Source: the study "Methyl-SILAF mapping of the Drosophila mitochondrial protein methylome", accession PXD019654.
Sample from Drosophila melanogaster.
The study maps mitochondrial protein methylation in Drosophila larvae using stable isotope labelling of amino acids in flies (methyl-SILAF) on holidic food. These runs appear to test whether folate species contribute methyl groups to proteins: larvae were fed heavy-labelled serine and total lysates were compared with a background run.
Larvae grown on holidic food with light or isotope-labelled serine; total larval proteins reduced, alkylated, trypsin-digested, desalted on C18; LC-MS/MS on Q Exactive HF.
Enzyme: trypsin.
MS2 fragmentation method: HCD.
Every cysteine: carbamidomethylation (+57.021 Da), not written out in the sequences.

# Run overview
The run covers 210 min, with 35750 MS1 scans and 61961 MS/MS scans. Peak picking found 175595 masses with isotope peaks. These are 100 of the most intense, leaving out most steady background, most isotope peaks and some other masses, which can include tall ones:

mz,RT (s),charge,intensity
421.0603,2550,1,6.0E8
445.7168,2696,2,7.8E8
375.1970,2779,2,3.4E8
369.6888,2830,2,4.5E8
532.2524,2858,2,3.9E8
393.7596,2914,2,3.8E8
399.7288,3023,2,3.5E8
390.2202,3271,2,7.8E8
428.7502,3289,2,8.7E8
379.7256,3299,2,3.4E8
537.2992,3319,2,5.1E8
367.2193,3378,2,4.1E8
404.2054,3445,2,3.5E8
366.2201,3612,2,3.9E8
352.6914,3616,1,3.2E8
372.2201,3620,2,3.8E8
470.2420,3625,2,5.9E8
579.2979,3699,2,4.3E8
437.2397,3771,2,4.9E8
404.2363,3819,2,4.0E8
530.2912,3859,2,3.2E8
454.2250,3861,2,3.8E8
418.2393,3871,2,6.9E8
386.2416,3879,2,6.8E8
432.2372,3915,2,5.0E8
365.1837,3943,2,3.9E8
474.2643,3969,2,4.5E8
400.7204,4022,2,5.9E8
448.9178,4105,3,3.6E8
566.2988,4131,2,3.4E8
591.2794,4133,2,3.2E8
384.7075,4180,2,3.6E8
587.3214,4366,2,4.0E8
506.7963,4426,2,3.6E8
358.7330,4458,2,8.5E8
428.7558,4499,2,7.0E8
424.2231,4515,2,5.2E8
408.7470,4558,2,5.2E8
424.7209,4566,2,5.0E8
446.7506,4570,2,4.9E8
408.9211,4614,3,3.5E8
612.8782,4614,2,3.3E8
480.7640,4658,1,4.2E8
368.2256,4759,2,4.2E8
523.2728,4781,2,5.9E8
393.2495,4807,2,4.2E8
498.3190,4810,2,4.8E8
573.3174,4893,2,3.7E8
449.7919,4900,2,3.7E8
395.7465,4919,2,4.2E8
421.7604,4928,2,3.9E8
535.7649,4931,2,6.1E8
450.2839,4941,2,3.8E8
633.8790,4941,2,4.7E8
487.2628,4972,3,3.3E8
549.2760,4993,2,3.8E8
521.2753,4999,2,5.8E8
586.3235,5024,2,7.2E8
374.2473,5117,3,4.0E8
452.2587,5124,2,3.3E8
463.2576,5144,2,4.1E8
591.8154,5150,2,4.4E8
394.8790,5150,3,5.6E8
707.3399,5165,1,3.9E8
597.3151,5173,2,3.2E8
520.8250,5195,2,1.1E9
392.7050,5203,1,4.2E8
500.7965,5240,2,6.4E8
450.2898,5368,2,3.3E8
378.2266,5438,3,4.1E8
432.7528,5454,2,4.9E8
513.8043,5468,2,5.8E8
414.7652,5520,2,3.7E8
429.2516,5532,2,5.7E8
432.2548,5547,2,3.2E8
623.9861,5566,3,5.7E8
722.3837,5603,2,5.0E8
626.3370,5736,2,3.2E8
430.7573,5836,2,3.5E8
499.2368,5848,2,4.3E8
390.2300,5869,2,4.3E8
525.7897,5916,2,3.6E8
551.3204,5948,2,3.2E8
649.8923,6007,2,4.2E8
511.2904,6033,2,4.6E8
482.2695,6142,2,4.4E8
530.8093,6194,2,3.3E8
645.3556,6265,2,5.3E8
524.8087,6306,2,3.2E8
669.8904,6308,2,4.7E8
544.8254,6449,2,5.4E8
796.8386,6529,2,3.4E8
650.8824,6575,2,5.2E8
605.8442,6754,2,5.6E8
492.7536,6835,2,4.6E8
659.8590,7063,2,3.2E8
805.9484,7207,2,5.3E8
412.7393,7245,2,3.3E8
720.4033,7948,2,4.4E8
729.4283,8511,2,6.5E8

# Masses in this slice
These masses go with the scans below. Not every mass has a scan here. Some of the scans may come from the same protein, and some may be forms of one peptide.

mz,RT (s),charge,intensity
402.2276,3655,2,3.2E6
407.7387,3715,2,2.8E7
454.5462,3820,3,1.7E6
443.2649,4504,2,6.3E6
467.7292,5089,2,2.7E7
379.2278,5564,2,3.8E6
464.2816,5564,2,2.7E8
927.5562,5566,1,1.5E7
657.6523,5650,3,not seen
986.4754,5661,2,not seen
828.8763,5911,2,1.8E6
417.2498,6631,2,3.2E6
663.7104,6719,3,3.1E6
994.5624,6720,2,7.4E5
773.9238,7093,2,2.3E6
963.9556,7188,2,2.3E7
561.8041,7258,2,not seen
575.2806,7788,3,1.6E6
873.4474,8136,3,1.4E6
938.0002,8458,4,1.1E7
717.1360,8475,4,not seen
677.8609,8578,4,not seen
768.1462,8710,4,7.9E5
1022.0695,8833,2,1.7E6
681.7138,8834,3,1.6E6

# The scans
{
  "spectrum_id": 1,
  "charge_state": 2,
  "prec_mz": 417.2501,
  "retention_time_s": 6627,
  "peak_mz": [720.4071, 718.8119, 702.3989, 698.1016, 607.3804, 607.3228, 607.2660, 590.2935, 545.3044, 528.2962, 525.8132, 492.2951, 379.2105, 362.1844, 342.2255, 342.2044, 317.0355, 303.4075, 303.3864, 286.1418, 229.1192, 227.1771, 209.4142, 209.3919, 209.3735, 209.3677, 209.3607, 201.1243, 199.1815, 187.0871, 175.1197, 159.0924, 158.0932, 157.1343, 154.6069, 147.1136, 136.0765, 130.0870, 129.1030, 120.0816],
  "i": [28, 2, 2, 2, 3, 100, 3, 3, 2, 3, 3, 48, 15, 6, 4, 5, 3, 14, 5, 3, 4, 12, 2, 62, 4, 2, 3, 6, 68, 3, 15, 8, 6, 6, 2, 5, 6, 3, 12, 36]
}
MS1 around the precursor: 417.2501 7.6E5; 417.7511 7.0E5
Call: LLDLGFR - 99%
Protein: Uncharacterized protein, isoform B (Dmel\CG7460, Q9VVK1)
Annotation: 175.1197 -> y1, 379.2105 -> y3, 492.2951 -> y4, 607.3228 -> y5, 720.4071 -> y6, 227.1771 -> b2, 342.2044 -> b3, 158.0932 -> y1-NH3, 362.1844 -> y3-NH3, 590.2935 -> y5-NH3, 702.3989 -> y6-H2O, 199.1815 -> a2, 201.1243 -> internal LD-CO, 229.1192 -> internal LD, 286.1418 -> internal DLG, 120.0816 -> imm. F

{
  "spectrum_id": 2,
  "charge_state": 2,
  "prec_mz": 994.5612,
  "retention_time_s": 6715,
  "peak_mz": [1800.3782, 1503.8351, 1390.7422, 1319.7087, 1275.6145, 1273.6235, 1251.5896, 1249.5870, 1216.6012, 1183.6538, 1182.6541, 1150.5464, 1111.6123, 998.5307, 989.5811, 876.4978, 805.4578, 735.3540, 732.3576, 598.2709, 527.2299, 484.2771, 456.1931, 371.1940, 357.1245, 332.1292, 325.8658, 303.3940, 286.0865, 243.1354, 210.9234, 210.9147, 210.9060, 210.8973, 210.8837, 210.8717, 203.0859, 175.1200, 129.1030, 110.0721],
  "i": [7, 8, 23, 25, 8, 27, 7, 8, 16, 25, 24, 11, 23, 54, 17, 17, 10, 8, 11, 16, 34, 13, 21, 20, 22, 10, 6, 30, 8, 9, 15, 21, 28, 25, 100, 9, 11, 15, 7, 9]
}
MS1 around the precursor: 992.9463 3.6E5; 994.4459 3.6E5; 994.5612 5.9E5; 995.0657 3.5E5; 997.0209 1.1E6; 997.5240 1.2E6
Call: LEQLLAHALPENQEIIR at M+1 - 99%
Protein: Protein arginine methyltransferase NDUFAF7 homolog, mitochondrial (CG17726, Q9VGR2)
Annotation: 175.1200 -> y1, 998.5307 -> y8, 1111.6123 -> y9, 1182.6541 -> y10, 1319.7087 -> y11, 1390.7422 -> y12, 1503.8351 -> y13, 243.1354 -> b2, 371.1940 -> b3, 484.2771 -> b4, 805.4578 -> b7, 876.4978 -> b8, 989.5811 -> b9, 110.0721 -> imm. H, 1183.6538 -> y10 iso1

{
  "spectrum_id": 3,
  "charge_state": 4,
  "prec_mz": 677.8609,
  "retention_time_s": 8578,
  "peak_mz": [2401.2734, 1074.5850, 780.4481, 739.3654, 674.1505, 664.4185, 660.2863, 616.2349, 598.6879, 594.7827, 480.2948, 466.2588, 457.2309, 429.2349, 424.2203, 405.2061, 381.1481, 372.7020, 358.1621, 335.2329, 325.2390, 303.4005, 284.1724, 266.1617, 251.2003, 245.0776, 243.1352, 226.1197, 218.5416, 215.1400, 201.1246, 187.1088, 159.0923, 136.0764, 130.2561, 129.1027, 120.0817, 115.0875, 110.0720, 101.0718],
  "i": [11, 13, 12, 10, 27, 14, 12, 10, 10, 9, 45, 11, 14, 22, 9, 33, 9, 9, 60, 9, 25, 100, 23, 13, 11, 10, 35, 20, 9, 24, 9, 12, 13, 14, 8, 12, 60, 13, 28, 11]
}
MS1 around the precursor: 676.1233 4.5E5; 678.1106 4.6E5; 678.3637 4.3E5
Call: LEDVPQGFSLVLAHEFFDALPVHK - 90%
Protein: Protein arginine methyltransferase NDUFAF7 homolog, mitochondrial (CG17726, Q9VGR2)
Annotation: 284.1724 -> y2, 480.2948 -> y4, 664.4185 -> y6, 243.1352 -> b2, 358.1621 -> b3, 457.2309 -> b4, 739.3654 -> b7, 129.1027 -> y1-H2O, 266.1617 -> y2-H2O, 215.1400 -> a2, 429.2349 -> a4, 101.0718 -> imm. Q, 110.0720 -> imm. H, 120.0817 -> imm. F

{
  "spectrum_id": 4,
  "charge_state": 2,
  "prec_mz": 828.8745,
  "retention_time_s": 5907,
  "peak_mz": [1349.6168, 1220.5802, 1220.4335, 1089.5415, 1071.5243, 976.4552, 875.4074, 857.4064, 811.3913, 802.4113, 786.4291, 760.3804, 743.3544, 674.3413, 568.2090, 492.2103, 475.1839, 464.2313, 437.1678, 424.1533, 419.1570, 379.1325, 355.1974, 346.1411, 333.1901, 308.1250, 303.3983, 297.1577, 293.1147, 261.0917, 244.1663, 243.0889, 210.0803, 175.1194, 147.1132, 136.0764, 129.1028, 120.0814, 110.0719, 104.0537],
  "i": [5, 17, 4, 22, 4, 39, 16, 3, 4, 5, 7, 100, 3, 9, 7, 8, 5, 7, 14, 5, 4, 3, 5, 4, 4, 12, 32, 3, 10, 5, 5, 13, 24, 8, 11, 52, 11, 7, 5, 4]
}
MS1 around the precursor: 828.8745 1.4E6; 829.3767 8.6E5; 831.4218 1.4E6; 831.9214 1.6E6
Call: SGYEMLTDPAQMGTR - 99%
Protein: Protein arginine methyltransferase NDUFAF7 homolog, mitochondrial (CG17726, Q9VGR2)
Annotation: 175.1194 -> y1, 333.1901 -> y3, 464.2313 -> y4, 760.3804 -> y7, 875.4074 -> y8, 976.4552 -> y9, 1089.5415 -> y10, 1220.5802 -> y11, 1349.6168 -> y12, 308.1250 -> b3, 437.1678 -> b4, 568.2090 -> b5, 743.3544 -> y7-NH3, 1071.5243 -> y10-H2O, 419.1570 -> b4-H2O, 261.0917 -> internal EM, 293.1147 -> internal YE, 297.1577 -> internal PAQ, 424.1533 -> internal YEM, 104.0537 -> imm. M, 136.0764 -> imm. Y

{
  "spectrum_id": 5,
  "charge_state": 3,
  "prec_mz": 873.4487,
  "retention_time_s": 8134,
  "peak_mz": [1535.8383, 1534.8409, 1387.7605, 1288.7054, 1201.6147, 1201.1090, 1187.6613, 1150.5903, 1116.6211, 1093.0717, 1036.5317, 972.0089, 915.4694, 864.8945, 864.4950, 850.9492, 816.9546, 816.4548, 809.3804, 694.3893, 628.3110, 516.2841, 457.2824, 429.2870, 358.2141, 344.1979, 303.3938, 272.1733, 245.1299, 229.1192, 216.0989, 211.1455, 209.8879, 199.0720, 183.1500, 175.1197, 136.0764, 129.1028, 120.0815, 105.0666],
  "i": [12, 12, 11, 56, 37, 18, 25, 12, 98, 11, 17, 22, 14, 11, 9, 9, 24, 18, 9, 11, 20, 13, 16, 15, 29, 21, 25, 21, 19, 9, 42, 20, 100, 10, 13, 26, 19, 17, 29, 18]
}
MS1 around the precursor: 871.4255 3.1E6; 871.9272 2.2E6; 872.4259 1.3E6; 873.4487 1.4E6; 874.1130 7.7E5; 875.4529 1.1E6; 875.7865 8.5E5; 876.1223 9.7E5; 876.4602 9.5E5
Call: unidentified

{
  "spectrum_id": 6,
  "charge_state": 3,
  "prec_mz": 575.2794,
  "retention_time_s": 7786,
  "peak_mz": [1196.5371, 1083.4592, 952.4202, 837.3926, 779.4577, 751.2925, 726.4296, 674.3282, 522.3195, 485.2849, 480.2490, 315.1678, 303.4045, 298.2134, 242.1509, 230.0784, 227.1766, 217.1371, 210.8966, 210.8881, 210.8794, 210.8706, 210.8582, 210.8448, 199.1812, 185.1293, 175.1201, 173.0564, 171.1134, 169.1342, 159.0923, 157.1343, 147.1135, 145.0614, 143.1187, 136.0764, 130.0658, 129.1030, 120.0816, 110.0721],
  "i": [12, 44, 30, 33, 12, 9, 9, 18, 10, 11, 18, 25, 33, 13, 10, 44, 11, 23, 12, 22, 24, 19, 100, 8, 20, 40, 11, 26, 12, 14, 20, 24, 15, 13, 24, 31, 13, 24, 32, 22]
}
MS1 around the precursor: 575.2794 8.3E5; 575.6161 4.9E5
Call: DGGIALIMDYGHFGEK at M+1 - 99%
Protein: Protein arginine methyltransferase NDUFAF7 homolog, mitochondrial (CG17726, Q9VGR2)
Annotation: 147.1135 -> y1, 480.2490 -> y4, 674.3282 -> y6, 837.3926 -> y7, 952.4202 -> y8, 1083.4592 -> y9, 1196.5371 -> y10, 173.0564 -> b2, 230.0784 -> b3, 129.1030 -> y1-H2O, 315.1678 -> y3-H2O, 145.0614 -> a2, 143.1187 -> internal GI-CO, 157.1343 -> internal IA-CO, 171.1134 -> internal GI, 185.1293 -> internal IA, 199.1812 -> internal LI-CO, 227.1766 -> internal LI, 242.1509 -> internal GIA, 298.2134 -> internal IAL, 110.0721 -> imm. H, 120.0816 -> imm. F, 136.0764 -> imm. Y

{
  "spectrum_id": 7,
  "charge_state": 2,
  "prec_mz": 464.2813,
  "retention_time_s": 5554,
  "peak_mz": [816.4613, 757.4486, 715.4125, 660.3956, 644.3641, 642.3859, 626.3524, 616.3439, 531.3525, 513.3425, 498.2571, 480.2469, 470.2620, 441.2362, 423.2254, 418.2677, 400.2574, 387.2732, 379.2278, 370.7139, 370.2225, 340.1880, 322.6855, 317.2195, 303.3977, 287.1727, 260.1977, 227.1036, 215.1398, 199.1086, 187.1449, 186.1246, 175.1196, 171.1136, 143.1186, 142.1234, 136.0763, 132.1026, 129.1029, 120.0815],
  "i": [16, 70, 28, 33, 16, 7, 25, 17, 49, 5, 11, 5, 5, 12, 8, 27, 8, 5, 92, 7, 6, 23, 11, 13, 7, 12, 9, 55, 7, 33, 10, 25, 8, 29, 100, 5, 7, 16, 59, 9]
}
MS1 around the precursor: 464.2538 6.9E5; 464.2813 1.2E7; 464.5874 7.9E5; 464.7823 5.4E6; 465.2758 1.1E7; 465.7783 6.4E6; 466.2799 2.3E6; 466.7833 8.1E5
Call: AVPELTGKL - 99%
Protein: LD07532p (wal, Q7KLW5)
Annotation: 132.1026 -> y1, 260.1977 -> y2, 317.2195 -> y3, 418.2677 -> y4, 531.3525 -> y5, 660.3956 -> y6, 757.4486 -> y7, 379.2278 -> y7++, 171.1136 -> b2, 400.2574 -> y4-H2O, 513.3425 -> y5-H2O, 642.3859 -> y6-H2O, 370.2225 -> y7-H2O++, 370.7139 -> y7-NH3++, 143.1186 -> a2, 186.1246 -> internal GK, 199.1086 -> internal PE-CO, 227.1036 -> internal PE, 287.1727 -> internal TGK, 340.1880 -> internal PEL, 441.2362 -> internal PELT, 498.2571 -> internal PELTG, 626.3524 -> internal PELTGK
Probably co-isolated: LTVNDLVR (2+, m/z 465.28): 175.1196 -> y1, 215.1398 -> b2, 387.2732 -> y3, 616.3439 -> y5, 715.4125 -> y6, 816.4613 -> y7

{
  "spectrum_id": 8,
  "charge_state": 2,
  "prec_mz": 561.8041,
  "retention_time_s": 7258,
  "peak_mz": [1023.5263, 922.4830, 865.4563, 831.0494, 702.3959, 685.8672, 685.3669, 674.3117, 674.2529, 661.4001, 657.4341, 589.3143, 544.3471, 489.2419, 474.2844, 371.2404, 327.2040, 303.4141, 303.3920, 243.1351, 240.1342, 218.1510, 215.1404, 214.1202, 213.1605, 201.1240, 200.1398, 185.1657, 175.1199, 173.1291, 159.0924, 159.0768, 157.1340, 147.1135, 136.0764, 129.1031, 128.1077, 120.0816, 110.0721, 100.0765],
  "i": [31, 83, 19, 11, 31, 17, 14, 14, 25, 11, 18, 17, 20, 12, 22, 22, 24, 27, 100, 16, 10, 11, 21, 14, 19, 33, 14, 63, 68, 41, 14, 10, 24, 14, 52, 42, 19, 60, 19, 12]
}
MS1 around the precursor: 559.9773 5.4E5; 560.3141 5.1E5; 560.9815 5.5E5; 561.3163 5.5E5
Call: VTGYLDWIR - 99%
Protein: Serine protease 1 (Jon99Cii, C0HKF7)
Annotation: 175.1199 -> y1, 474.2844 -> y3, 589.3143 -> y4, 702.3959 -> y5, 865.4563 -> y6, 922.4830 -> y7, 1023.5263 -> y8, 201.1240 -> b2, 685.3669 -> y5-NH3, 240.1342 -> b3-H2O, 173.1291 -> a2, 136.0764 -> imm. Y, 159.0924 -> imm. W

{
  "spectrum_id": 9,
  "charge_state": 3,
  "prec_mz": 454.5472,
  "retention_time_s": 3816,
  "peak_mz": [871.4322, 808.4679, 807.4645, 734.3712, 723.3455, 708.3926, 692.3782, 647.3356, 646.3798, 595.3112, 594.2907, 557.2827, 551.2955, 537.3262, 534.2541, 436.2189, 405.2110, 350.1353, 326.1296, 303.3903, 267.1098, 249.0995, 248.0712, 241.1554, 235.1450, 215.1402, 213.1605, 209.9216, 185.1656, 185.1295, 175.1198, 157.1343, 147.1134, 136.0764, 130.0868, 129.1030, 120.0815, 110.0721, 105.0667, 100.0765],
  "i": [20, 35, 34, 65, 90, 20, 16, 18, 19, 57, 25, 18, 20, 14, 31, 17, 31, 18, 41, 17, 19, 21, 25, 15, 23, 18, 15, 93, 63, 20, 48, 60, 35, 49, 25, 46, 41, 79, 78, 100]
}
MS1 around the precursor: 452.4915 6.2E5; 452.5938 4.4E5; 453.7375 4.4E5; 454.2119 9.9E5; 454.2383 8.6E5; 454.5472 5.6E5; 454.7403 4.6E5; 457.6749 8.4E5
Call: SCLEHSLETER at M+1 - 99%
Protein: Protein arginine methyltransferase NDUFAF7 homolog, mitochondrial (CG17726, Q9VGR2)
Annotation: 175.1198 -> y1, 405.2110 -> y3, 534.2541 -> y4, 647.3356 -> y5, 734.3712 -> y6, 871.4322 -> y7, 436.2189 -> y7++, 557.2827 -> y9++, 248.0712 -> b2, 110.0721 -> imm. H

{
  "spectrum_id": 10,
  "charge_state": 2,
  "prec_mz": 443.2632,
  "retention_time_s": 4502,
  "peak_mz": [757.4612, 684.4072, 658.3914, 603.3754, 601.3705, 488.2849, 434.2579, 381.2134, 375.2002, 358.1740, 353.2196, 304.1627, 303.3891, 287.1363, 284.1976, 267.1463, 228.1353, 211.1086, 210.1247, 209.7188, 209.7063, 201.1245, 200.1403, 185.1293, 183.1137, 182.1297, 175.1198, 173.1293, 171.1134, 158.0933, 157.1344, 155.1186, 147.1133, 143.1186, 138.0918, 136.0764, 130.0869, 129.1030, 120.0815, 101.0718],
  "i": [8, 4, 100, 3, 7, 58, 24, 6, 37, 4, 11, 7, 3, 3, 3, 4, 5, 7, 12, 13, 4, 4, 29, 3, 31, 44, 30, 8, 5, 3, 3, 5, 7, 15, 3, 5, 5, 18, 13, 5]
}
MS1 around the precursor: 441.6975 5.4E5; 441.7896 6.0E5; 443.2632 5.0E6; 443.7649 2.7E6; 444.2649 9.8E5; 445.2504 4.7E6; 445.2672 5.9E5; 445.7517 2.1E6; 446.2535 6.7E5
Call: QVGLLAER - 99%
Protein: Protein arginine methyltransferase NDUFAF7 homolog, mitochondrial (CG17726, Q9VGR2)
Annotation: 175.1198 -> y1, 304.1627 -> y2, 375.2002 -> y3, 488.2849 -> y4, 601.3705 -> y5, 658.3914 -> y6, 757.4612 -> y7, 228.1353 -> b2, 158.0933 -> y1-NH3, 287.1363 -> y2-NH3, 358.1740 -> y3-NH3, 210.1247 -> b2-H2O, 211.1086 -> b2-NH3, 267.1463 -> b3-H2O, 381.2134 -> b4-NH3, 101.0718 -> a1, 200.1403 -> a2, 434.2579 -> prec-H2O++, 143.1186 -> internal GL-CO, 157.1344 -> internal LA-CO, 171.1134 -> internal GL, 185.1293 -> internal LA, 284.1976 -> internal GLL

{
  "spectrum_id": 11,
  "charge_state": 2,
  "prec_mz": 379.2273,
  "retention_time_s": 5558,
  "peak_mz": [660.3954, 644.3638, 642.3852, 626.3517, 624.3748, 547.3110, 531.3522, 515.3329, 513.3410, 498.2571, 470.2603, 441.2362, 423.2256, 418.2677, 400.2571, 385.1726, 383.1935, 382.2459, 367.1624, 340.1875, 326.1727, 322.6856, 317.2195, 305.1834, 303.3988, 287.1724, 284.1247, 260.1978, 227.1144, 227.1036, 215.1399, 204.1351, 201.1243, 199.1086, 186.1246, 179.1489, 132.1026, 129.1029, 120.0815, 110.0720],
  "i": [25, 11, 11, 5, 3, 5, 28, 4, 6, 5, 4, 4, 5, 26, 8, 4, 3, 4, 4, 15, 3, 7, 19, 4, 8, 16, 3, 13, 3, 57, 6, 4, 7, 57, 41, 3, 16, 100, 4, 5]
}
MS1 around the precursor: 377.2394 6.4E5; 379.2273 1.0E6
Relative to scan 7, the neutral mass is about 170.11 Da lighter. The two peak together, so the shorter may have broken off the longer in the ion source. The peaks in common include that scan's y1, y2, y3, y4, y5 and y6.
Call: PELTGKL - 99%
Protein: LD07532p (wal, Q7KLW5)
Annotation: 132.1026 -> y1, 260.1978 -> y2, 317.2195 -> y3, 418.2677 -> y4, 531.3522 -> y5, 660.3954 -> y6, 227.1036 -> b2, 340.1875 -> b3, 441.2362 -> b4, 498.2571 -> b5, 626.3517 -> b6, 400.2571 -> y4-H2O, 201.1243 -> y4-NH3++, 513.3410 -> y5-H2O, 642.3852 -> y6-H2O, 423.2256 -> b4-H2O, 199.1086 -> a2, 470.2603 -> a5, 186.1246 -> internal GK, 215.1399 -> internal LT, 287.1724 -> internal TGK

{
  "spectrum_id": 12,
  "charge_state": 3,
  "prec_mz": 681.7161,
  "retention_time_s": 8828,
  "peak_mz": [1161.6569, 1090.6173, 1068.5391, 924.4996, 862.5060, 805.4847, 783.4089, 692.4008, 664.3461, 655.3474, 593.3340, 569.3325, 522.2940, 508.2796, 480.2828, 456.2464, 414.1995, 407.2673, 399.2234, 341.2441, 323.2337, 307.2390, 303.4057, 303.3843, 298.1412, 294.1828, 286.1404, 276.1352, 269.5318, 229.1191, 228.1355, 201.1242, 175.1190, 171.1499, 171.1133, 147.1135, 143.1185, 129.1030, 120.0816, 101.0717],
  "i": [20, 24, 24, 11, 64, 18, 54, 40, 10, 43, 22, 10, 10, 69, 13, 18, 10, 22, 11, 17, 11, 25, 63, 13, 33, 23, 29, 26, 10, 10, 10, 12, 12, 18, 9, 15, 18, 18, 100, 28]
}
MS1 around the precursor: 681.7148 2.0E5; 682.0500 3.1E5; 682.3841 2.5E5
Call: PEAPIFQVADIGIVADLFK - 99%
Protein: LD07532p (wal, Q7KLW5)
Annotation: 147.1135 -> y1, 294.1828 -> y2, 407.2673 -> y3, 522.2940 -> y4, 593.3340 -> y5, 692.4008 -> y6, 805.4847 -> y7, 862.5060 -> y8, 1090.6173 -> y10, 1161.6569 -> y11, 298.1412 -> b3, 508.2796 -> b5, 655.3474 -> b6, 783.4089 -> b7, 1068.5391 -> b10, 129.1030 -> y1-H2O, 480.2828 -> a5, 143.1185 -> internal VA-CO, 171.1133 -> internal VA, 201.1242 -> internal DI-CO, 228.1355 -> internal QV, 229.1191 -> internal DI, 276.1352 -> internal FQ, 286.1404 -> internal VAD, 399.2234 -> internal VADI, 414.1995 -> internal QVAD, 101.0717 -> imm. Q, 120.0816 -> imm. F

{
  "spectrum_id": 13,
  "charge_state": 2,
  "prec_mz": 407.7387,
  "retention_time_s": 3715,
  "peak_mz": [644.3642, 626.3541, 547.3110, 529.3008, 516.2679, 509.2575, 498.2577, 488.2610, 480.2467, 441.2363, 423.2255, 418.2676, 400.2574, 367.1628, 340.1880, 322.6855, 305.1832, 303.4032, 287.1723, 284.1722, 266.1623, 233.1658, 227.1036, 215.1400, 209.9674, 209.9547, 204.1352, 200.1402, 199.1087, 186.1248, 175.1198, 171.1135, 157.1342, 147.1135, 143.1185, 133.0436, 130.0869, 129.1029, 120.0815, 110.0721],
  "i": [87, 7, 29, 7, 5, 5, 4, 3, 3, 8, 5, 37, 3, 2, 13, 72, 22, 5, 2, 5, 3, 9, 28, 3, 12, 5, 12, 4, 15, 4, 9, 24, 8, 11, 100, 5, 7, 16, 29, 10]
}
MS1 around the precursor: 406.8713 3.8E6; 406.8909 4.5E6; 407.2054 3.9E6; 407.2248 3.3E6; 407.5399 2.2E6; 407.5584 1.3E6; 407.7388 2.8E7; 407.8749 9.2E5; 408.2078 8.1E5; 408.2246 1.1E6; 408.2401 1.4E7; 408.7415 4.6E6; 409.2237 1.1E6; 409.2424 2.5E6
Compared with scan 7, the neutral mass is about 113.09 Da lighter. Recurring here: that scan's b2. Moved by the same mass: scan 7's y2 to 147.1135 (y1 here), y3 to 204.1352 (y2 here), y4 to 305.1832 (y3 here), y5 to 418.2676 (y4 here), y6 to 547.3110 (y5 here).
Call: AVPELTGK - 99%
Protein: LD07532p (wal, Q7KLW5)
Annotation: 147.1135 -> y1, 204.1352 -> y2, 305.1832 -> y3, 418.2676 -> y4, 547.3110 -> y5, 644.3642 -> y6, 322.6855 -> y6++, 171.1135 -> b2, 129.1029 -> y1-H2O, 130.0869 -> y1-NH3, 186.1248 -> y2-H2O, 287.1723 -> y3-H2O, 400.2574 -> y4-H2O, 529.3008 -> y5-H2O, 626.3541 -> y6-H2O, 143.1185 -> a2, 199.1087 -> internal PE-CO, 215.1400 -> internal LT, 227.1036 -> internal PE, 340.1880 -> internal PEL, 441.2363 -> internal PELT, 498.2577 -> internal PELTG

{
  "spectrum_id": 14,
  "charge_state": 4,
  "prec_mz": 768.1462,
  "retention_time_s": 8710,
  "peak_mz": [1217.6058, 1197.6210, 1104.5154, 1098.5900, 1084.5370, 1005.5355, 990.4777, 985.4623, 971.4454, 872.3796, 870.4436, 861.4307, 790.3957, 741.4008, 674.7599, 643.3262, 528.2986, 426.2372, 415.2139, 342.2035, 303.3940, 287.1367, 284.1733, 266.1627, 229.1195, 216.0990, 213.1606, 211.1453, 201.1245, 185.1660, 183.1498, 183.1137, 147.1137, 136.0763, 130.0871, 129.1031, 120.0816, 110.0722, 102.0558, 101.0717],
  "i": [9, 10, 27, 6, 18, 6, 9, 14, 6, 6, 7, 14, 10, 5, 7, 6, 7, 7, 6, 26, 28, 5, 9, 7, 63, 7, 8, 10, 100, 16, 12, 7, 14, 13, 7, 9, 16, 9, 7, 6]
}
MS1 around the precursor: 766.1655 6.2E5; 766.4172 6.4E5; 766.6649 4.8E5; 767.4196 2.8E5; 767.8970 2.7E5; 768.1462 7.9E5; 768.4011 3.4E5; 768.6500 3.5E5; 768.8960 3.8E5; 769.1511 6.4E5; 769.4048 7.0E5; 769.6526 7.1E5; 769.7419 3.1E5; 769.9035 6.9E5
Call: DLLVDEFITHELPLSQINEAFDLMHK at M+2 - 90%
Protein: Alcohol dehydrogenase class-3 (Fdh, P46415)
Annotation: 147.1137 -> y1, 284.1733 -> y2, 415.2139 -> y3, 528.2986 -> y4, 643.3262 -> y5, 790.3957 -> y6, 861.4307 -> y7, 990.4777 -> y8, 1104.5154 -> y9, 1217.6058 -> y10, 229.1195 -> b2, 342.2035 -> b3, 129.1031 -> y1-H2O, 130.0871 -> y1-NH3, 266.1627 -> y2-H2O, 201.1245 -> a2, 183.1498 -> internal LP-CO, 185.1660 -> internal LV-CO, 211.1453 -> internal LP, 213.1606 -> internal LV, 216.0990 -> internal SQ, 426.2372 -> internal PLSQ, 101.0717 -> imm. Q, 102.0558 -> imm. E, 110.0722 -> imm. H, 120.0816 -> imm. F

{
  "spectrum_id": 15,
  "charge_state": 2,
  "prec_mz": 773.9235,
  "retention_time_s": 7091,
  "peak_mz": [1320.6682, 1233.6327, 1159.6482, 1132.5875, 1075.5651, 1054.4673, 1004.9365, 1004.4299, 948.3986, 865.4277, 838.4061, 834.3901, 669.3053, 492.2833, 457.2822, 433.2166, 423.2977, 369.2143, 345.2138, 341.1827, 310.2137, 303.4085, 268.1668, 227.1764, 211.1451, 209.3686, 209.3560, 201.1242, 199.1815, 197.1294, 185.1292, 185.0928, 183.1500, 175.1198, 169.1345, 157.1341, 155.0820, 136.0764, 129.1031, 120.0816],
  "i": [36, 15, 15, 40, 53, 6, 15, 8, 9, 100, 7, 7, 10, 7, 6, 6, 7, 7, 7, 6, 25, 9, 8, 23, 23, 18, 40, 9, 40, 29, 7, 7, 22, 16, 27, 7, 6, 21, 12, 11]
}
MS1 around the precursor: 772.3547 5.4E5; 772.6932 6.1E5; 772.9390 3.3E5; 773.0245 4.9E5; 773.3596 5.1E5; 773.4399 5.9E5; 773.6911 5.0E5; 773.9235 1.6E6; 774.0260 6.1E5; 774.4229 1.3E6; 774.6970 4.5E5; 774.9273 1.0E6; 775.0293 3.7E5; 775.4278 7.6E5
Call: ILSTGPIPVAEYMR - 99%
Protein: Protein arginine methyltransferase NDUFAF7 homolog, mitochondrial (CG17726, Q9VGR2)
Annotation: 175.1198 -> y1, 669.3053 -> y5, 865.4277 -> y7, 433.2166 -> y7++, 1075.5651 -> y9, 1132.5875 -> y10, 1233.6327 -> y11, 1320.6682 -> y12, 227.1764 -> b2, 199.1815 -> a2, 155.0820 -> internal GP, 169.1345 -> internal PV-CO, 183.1500 -> internal PI-CO, 197.1294 -> internal PV, 201.1242 -> internal LS, 211.1451 -> internal PI, 268.1668 -> internal GPI, 310.2137 -> internal IPV, 369.2143 -> internal TGPI, 136.0764 -> imm. Y

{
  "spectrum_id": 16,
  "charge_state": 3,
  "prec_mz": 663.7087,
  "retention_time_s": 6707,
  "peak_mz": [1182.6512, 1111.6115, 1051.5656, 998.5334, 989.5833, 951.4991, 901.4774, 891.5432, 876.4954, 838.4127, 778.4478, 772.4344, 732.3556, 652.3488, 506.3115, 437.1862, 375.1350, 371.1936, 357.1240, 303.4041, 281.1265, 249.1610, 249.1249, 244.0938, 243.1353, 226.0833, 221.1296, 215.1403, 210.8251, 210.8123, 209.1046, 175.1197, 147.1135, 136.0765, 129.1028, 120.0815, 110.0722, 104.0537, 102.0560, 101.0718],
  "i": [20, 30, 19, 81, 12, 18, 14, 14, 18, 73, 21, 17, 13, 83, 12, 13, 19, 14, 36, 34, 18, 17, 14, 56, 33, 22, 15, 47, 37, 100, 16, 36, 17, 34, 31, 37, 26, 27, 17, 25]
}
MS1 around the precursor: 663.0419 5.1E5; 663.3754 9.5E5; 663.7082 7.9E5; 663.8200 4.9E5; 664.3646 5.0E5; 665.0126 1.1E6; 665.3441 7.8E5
Call: LEQLLAHALPENQEIIR at M+2 - 99%
Protein: Protein arginine methyltransferase NDUFAF7 homolog, mitochondrial (CG17726, Q9VGR2)
Annotation: 175.1197 -> y1, 772.4344 -> y6, 901.4774 -> y7, 998.5334 -> y8, 1111.6115 -> y9, 1182.6512 -> y10, 243.1353 -> b2, 371.1936 -> b3, 876.4954 -> b8, 989.5833 -> b9, 215.1403 -> a2, 101.0718 -> imm. Q, 102.0560 -> imm. E, 110.0722 -> imm. H

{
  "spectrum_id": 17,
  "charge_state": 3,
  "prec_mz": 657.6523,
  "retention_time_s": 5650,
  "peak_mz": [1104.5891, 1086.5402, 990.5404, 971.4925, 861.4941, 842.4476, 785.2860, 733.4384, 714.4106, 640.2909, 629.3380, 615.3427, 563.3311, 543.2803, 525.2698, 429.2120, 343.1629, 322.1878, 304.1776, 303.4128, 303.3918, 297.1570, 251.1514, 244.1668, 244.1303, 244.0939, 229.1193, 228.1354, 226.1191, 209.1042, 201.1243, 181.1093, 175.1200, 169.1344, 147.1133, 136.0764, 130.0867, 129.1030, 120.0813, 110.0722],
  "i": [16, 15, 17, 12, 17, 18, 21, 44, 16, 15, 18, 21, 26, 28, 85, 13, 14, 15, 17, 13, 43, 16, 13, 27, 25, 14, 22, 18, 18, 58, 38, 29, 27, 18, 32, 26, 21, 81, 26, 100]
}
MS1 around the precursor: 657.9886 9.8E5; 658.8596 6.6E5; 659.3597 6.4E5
Call: GNVHCCGPVEQGLFLQR - 90%
Protein: Protein arginine methyltransferase NDUFAF7 homolog, mitochondrial (CG17726, Q9VGR2)
Annotation: 175.1200 -> y1, 563.3311 -> y4, 733.4384 -> y6, 861.4941 -> y7, 990.5404 -> y8, 785.2860 -> b7, 110.0722 -> imm. H, 120.0813 -> imm. F

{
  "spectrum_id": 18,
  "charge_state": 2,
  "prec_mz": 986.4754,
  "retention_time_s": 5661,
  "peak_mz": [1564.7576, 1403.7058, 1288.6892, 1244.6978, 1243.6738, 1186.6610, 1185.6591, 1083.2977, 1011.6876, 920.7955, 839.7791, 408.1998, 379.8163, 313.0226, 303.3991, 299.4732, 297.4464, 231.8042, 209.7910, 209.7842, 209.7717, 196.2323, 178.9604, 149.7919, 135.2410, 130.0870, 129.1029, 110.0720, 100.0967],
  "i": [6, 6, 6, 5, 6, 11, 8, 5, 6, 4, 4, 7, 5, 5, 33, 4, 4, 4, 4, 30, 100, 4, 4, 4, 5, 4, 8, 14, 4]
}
Call: GNVHCCGPVEQGLFLQR at M+1 - 90%
Protein: Protein arginine methyltransferase NDUFAF7 homolog, mitochondrial (CG17726, Q9VGR2)
Annotation: 1186.6610 -> y10, 1243.6738 -> y11, 1403.7058 -> y12, 408.1998 -> b4, 110.0720 -> imm. H

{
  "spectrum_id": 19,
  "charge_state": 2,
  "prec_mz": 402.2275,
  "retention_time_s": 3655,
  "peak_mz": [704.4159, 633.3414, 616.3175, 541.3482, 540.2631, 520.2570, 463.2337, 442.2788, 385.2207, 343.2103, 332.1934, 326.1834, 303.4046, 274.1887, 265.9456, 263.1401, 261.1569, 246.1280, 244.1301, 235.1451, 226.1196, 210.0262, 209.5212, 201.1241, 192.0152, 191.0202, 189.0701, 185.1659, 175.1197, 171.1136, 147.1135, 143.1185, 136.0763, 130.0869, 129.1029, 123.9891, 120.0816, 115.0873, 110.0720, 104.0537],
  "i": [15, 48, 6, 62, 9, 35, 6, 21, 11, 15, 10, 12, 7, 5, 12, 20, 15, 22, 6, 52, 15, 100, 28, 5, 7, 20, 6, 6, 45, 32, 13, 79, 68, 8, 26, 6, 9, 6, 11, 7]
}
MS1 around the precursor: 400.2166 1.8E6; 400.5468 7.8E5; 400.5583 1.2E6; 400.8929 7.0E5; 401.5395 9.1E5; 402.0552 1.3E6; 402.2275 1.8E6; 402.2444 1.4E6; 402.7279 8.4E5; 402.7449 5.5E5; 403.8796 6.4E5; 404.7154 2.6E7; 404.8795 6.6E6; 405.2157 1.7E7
Call: AVLGMANK - 99%
Protein: Glycerate kinase (Glyctk, Q9VQC4)
Annotation: 147.1135 -> y1, 261.1569 -> y2, 332.1934 -> y3, 463.2337 -> y4, 520.2570 -> y5, 633.3414 -> y6, 171.1136 -> b2, 129.1029 -> y1-H2O, 130.0869 -> y1-NH3, 244.1301 -> y2-NH3, 616.3175 -> y6-NH3, 143.1185 -> a2, 104.0537 -> imm. M
Probably co-isolated: VYVVPAR (2+, m/z 402.24): 175.1197 -> y1, 263.1401 -> b2, 343.2103 -> y3, 442.2788 -> y4, 541.3482 -> y5, 704.4159 -> y6

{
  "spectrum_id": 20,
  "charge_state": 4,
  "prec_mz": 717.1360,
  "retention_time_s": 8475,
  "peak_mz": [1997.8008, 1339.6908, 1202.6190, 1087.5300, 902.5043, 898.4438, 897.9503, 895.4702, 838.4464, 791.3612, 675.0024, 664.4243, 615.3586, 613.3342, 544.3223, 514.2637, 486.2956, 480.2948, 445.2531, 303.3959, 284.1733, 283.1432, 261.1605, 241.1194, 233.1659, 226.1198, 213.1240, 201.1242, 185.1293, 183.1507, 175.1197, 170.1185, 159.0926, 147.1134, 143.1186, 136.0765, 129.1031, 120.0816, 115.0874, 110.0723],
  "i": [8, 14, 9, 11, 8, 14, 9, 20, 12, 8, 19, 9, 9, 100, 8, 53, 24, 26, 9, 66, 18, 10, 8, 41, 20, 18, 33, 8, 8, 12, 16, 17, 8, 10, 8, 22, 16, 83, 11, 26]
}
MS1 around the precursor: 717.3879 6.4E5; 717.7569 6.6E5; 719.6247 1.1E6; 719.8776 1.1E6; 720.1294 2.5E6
Call: RLEDVPQGFSLVLAHEFFDALPVHK at M+1 - 90%
Protein: Protein arginine methyltransferase NDUFAF7 homolog, mitochondrial (CG17726, Q9VGR2)
Annotation: 147.1134 -> y1, 284.1733 -> y2, 480.2948 -> y4, 664.4243 -> y6, 1202.6190 -> y10, 1339.6908 -> y11, 514.2637 -> b4, 613.3342 -> b5, 838.4464 -> b7, 895.4702 -> b8, 129.1031 -> y1-H2O, 185.1293 -> internal LA, 201.1242 -> internal SL, 226.1198 -> internal PQ, 283.1432 -> internal PQG, 110.0723 -> imm. H, 120.0816 -> imm. F

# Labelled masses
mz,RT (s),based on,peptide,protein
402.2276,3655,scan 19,AVLGMANK,Glyctk
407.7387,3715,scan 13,AVPELTGK,wal
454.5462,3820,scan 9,SCLEHSLETER at M+1,CG17726
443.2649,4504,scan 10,QVGLLAER,CG17726
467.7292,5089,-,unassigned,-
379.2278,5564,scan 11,PELTGKL,wal
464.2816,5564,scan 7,AVPELTGKL,wal
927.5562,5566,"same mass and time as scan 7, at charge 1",AVPELTGKL,wal
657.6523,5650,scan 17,GNVHCCGPVEQGLFLQR,CG17726
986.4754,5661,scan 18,GNVHCCGPVEQGLFLQR at M+1,CG17726
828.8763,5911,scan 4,SGYEMLTDPAQMGTR,CG17726
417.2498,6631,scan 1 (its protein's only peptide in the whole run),LLDLGFR,"Uncharacterized protein, isoform B (Q9VVK1) (rests on one peptide)"
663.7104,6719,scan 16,LEQLLAHALPENQEIIR at M+2,CG17726
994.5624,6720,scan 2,LEQLLAHALPENQEIIR at M+1,CG17726
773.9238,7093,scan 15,ILSTGPIPVAEYMR,CG17726
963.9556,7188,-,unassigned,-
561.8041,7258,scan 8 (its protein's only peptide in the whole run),VTGYLDWIR,Jon99Cii (rests on one peptide)
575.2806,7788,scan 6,DGGIALIMDYGHFGEK at M+1,CG17726
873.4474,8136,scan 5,unassigned,-
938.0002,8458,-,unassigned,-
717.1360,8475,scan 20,RLEDVPQGFSLVLAHEFFDALPVHK at M+1,CG17726
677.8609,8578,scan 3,LEDVPQGFSLVLAHEFFDALPVHK,CG17726
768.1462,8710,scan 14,DLLVDEFITHELPLSQINEAFDLMHK at M+2,Fdh
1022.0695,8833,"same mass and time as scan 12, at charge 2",PEAPIFQVADIGIVADLFK,wal
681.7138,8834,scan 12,PEAPIFQVADIGIVADLFK,wal

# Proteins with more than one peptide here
- Scans 2, 3, 4, 6, 9, 10, 15, 16, 17, 18 and 20: 9 peptides of Protein arginine methyltransferase NDUFAF7 homolog, mitochondrial (CG17726, Q9VGR2). These scans cover residues 60-73, 207-231, 281-299, 303-318, 359-375 and 382-413 of its 437 residues.
- Scans 7, 11, 12 and 13: 4 peptides of LD07532p (wal, Q7KLW5). These scans cover residues 313-340 of its 340 residues.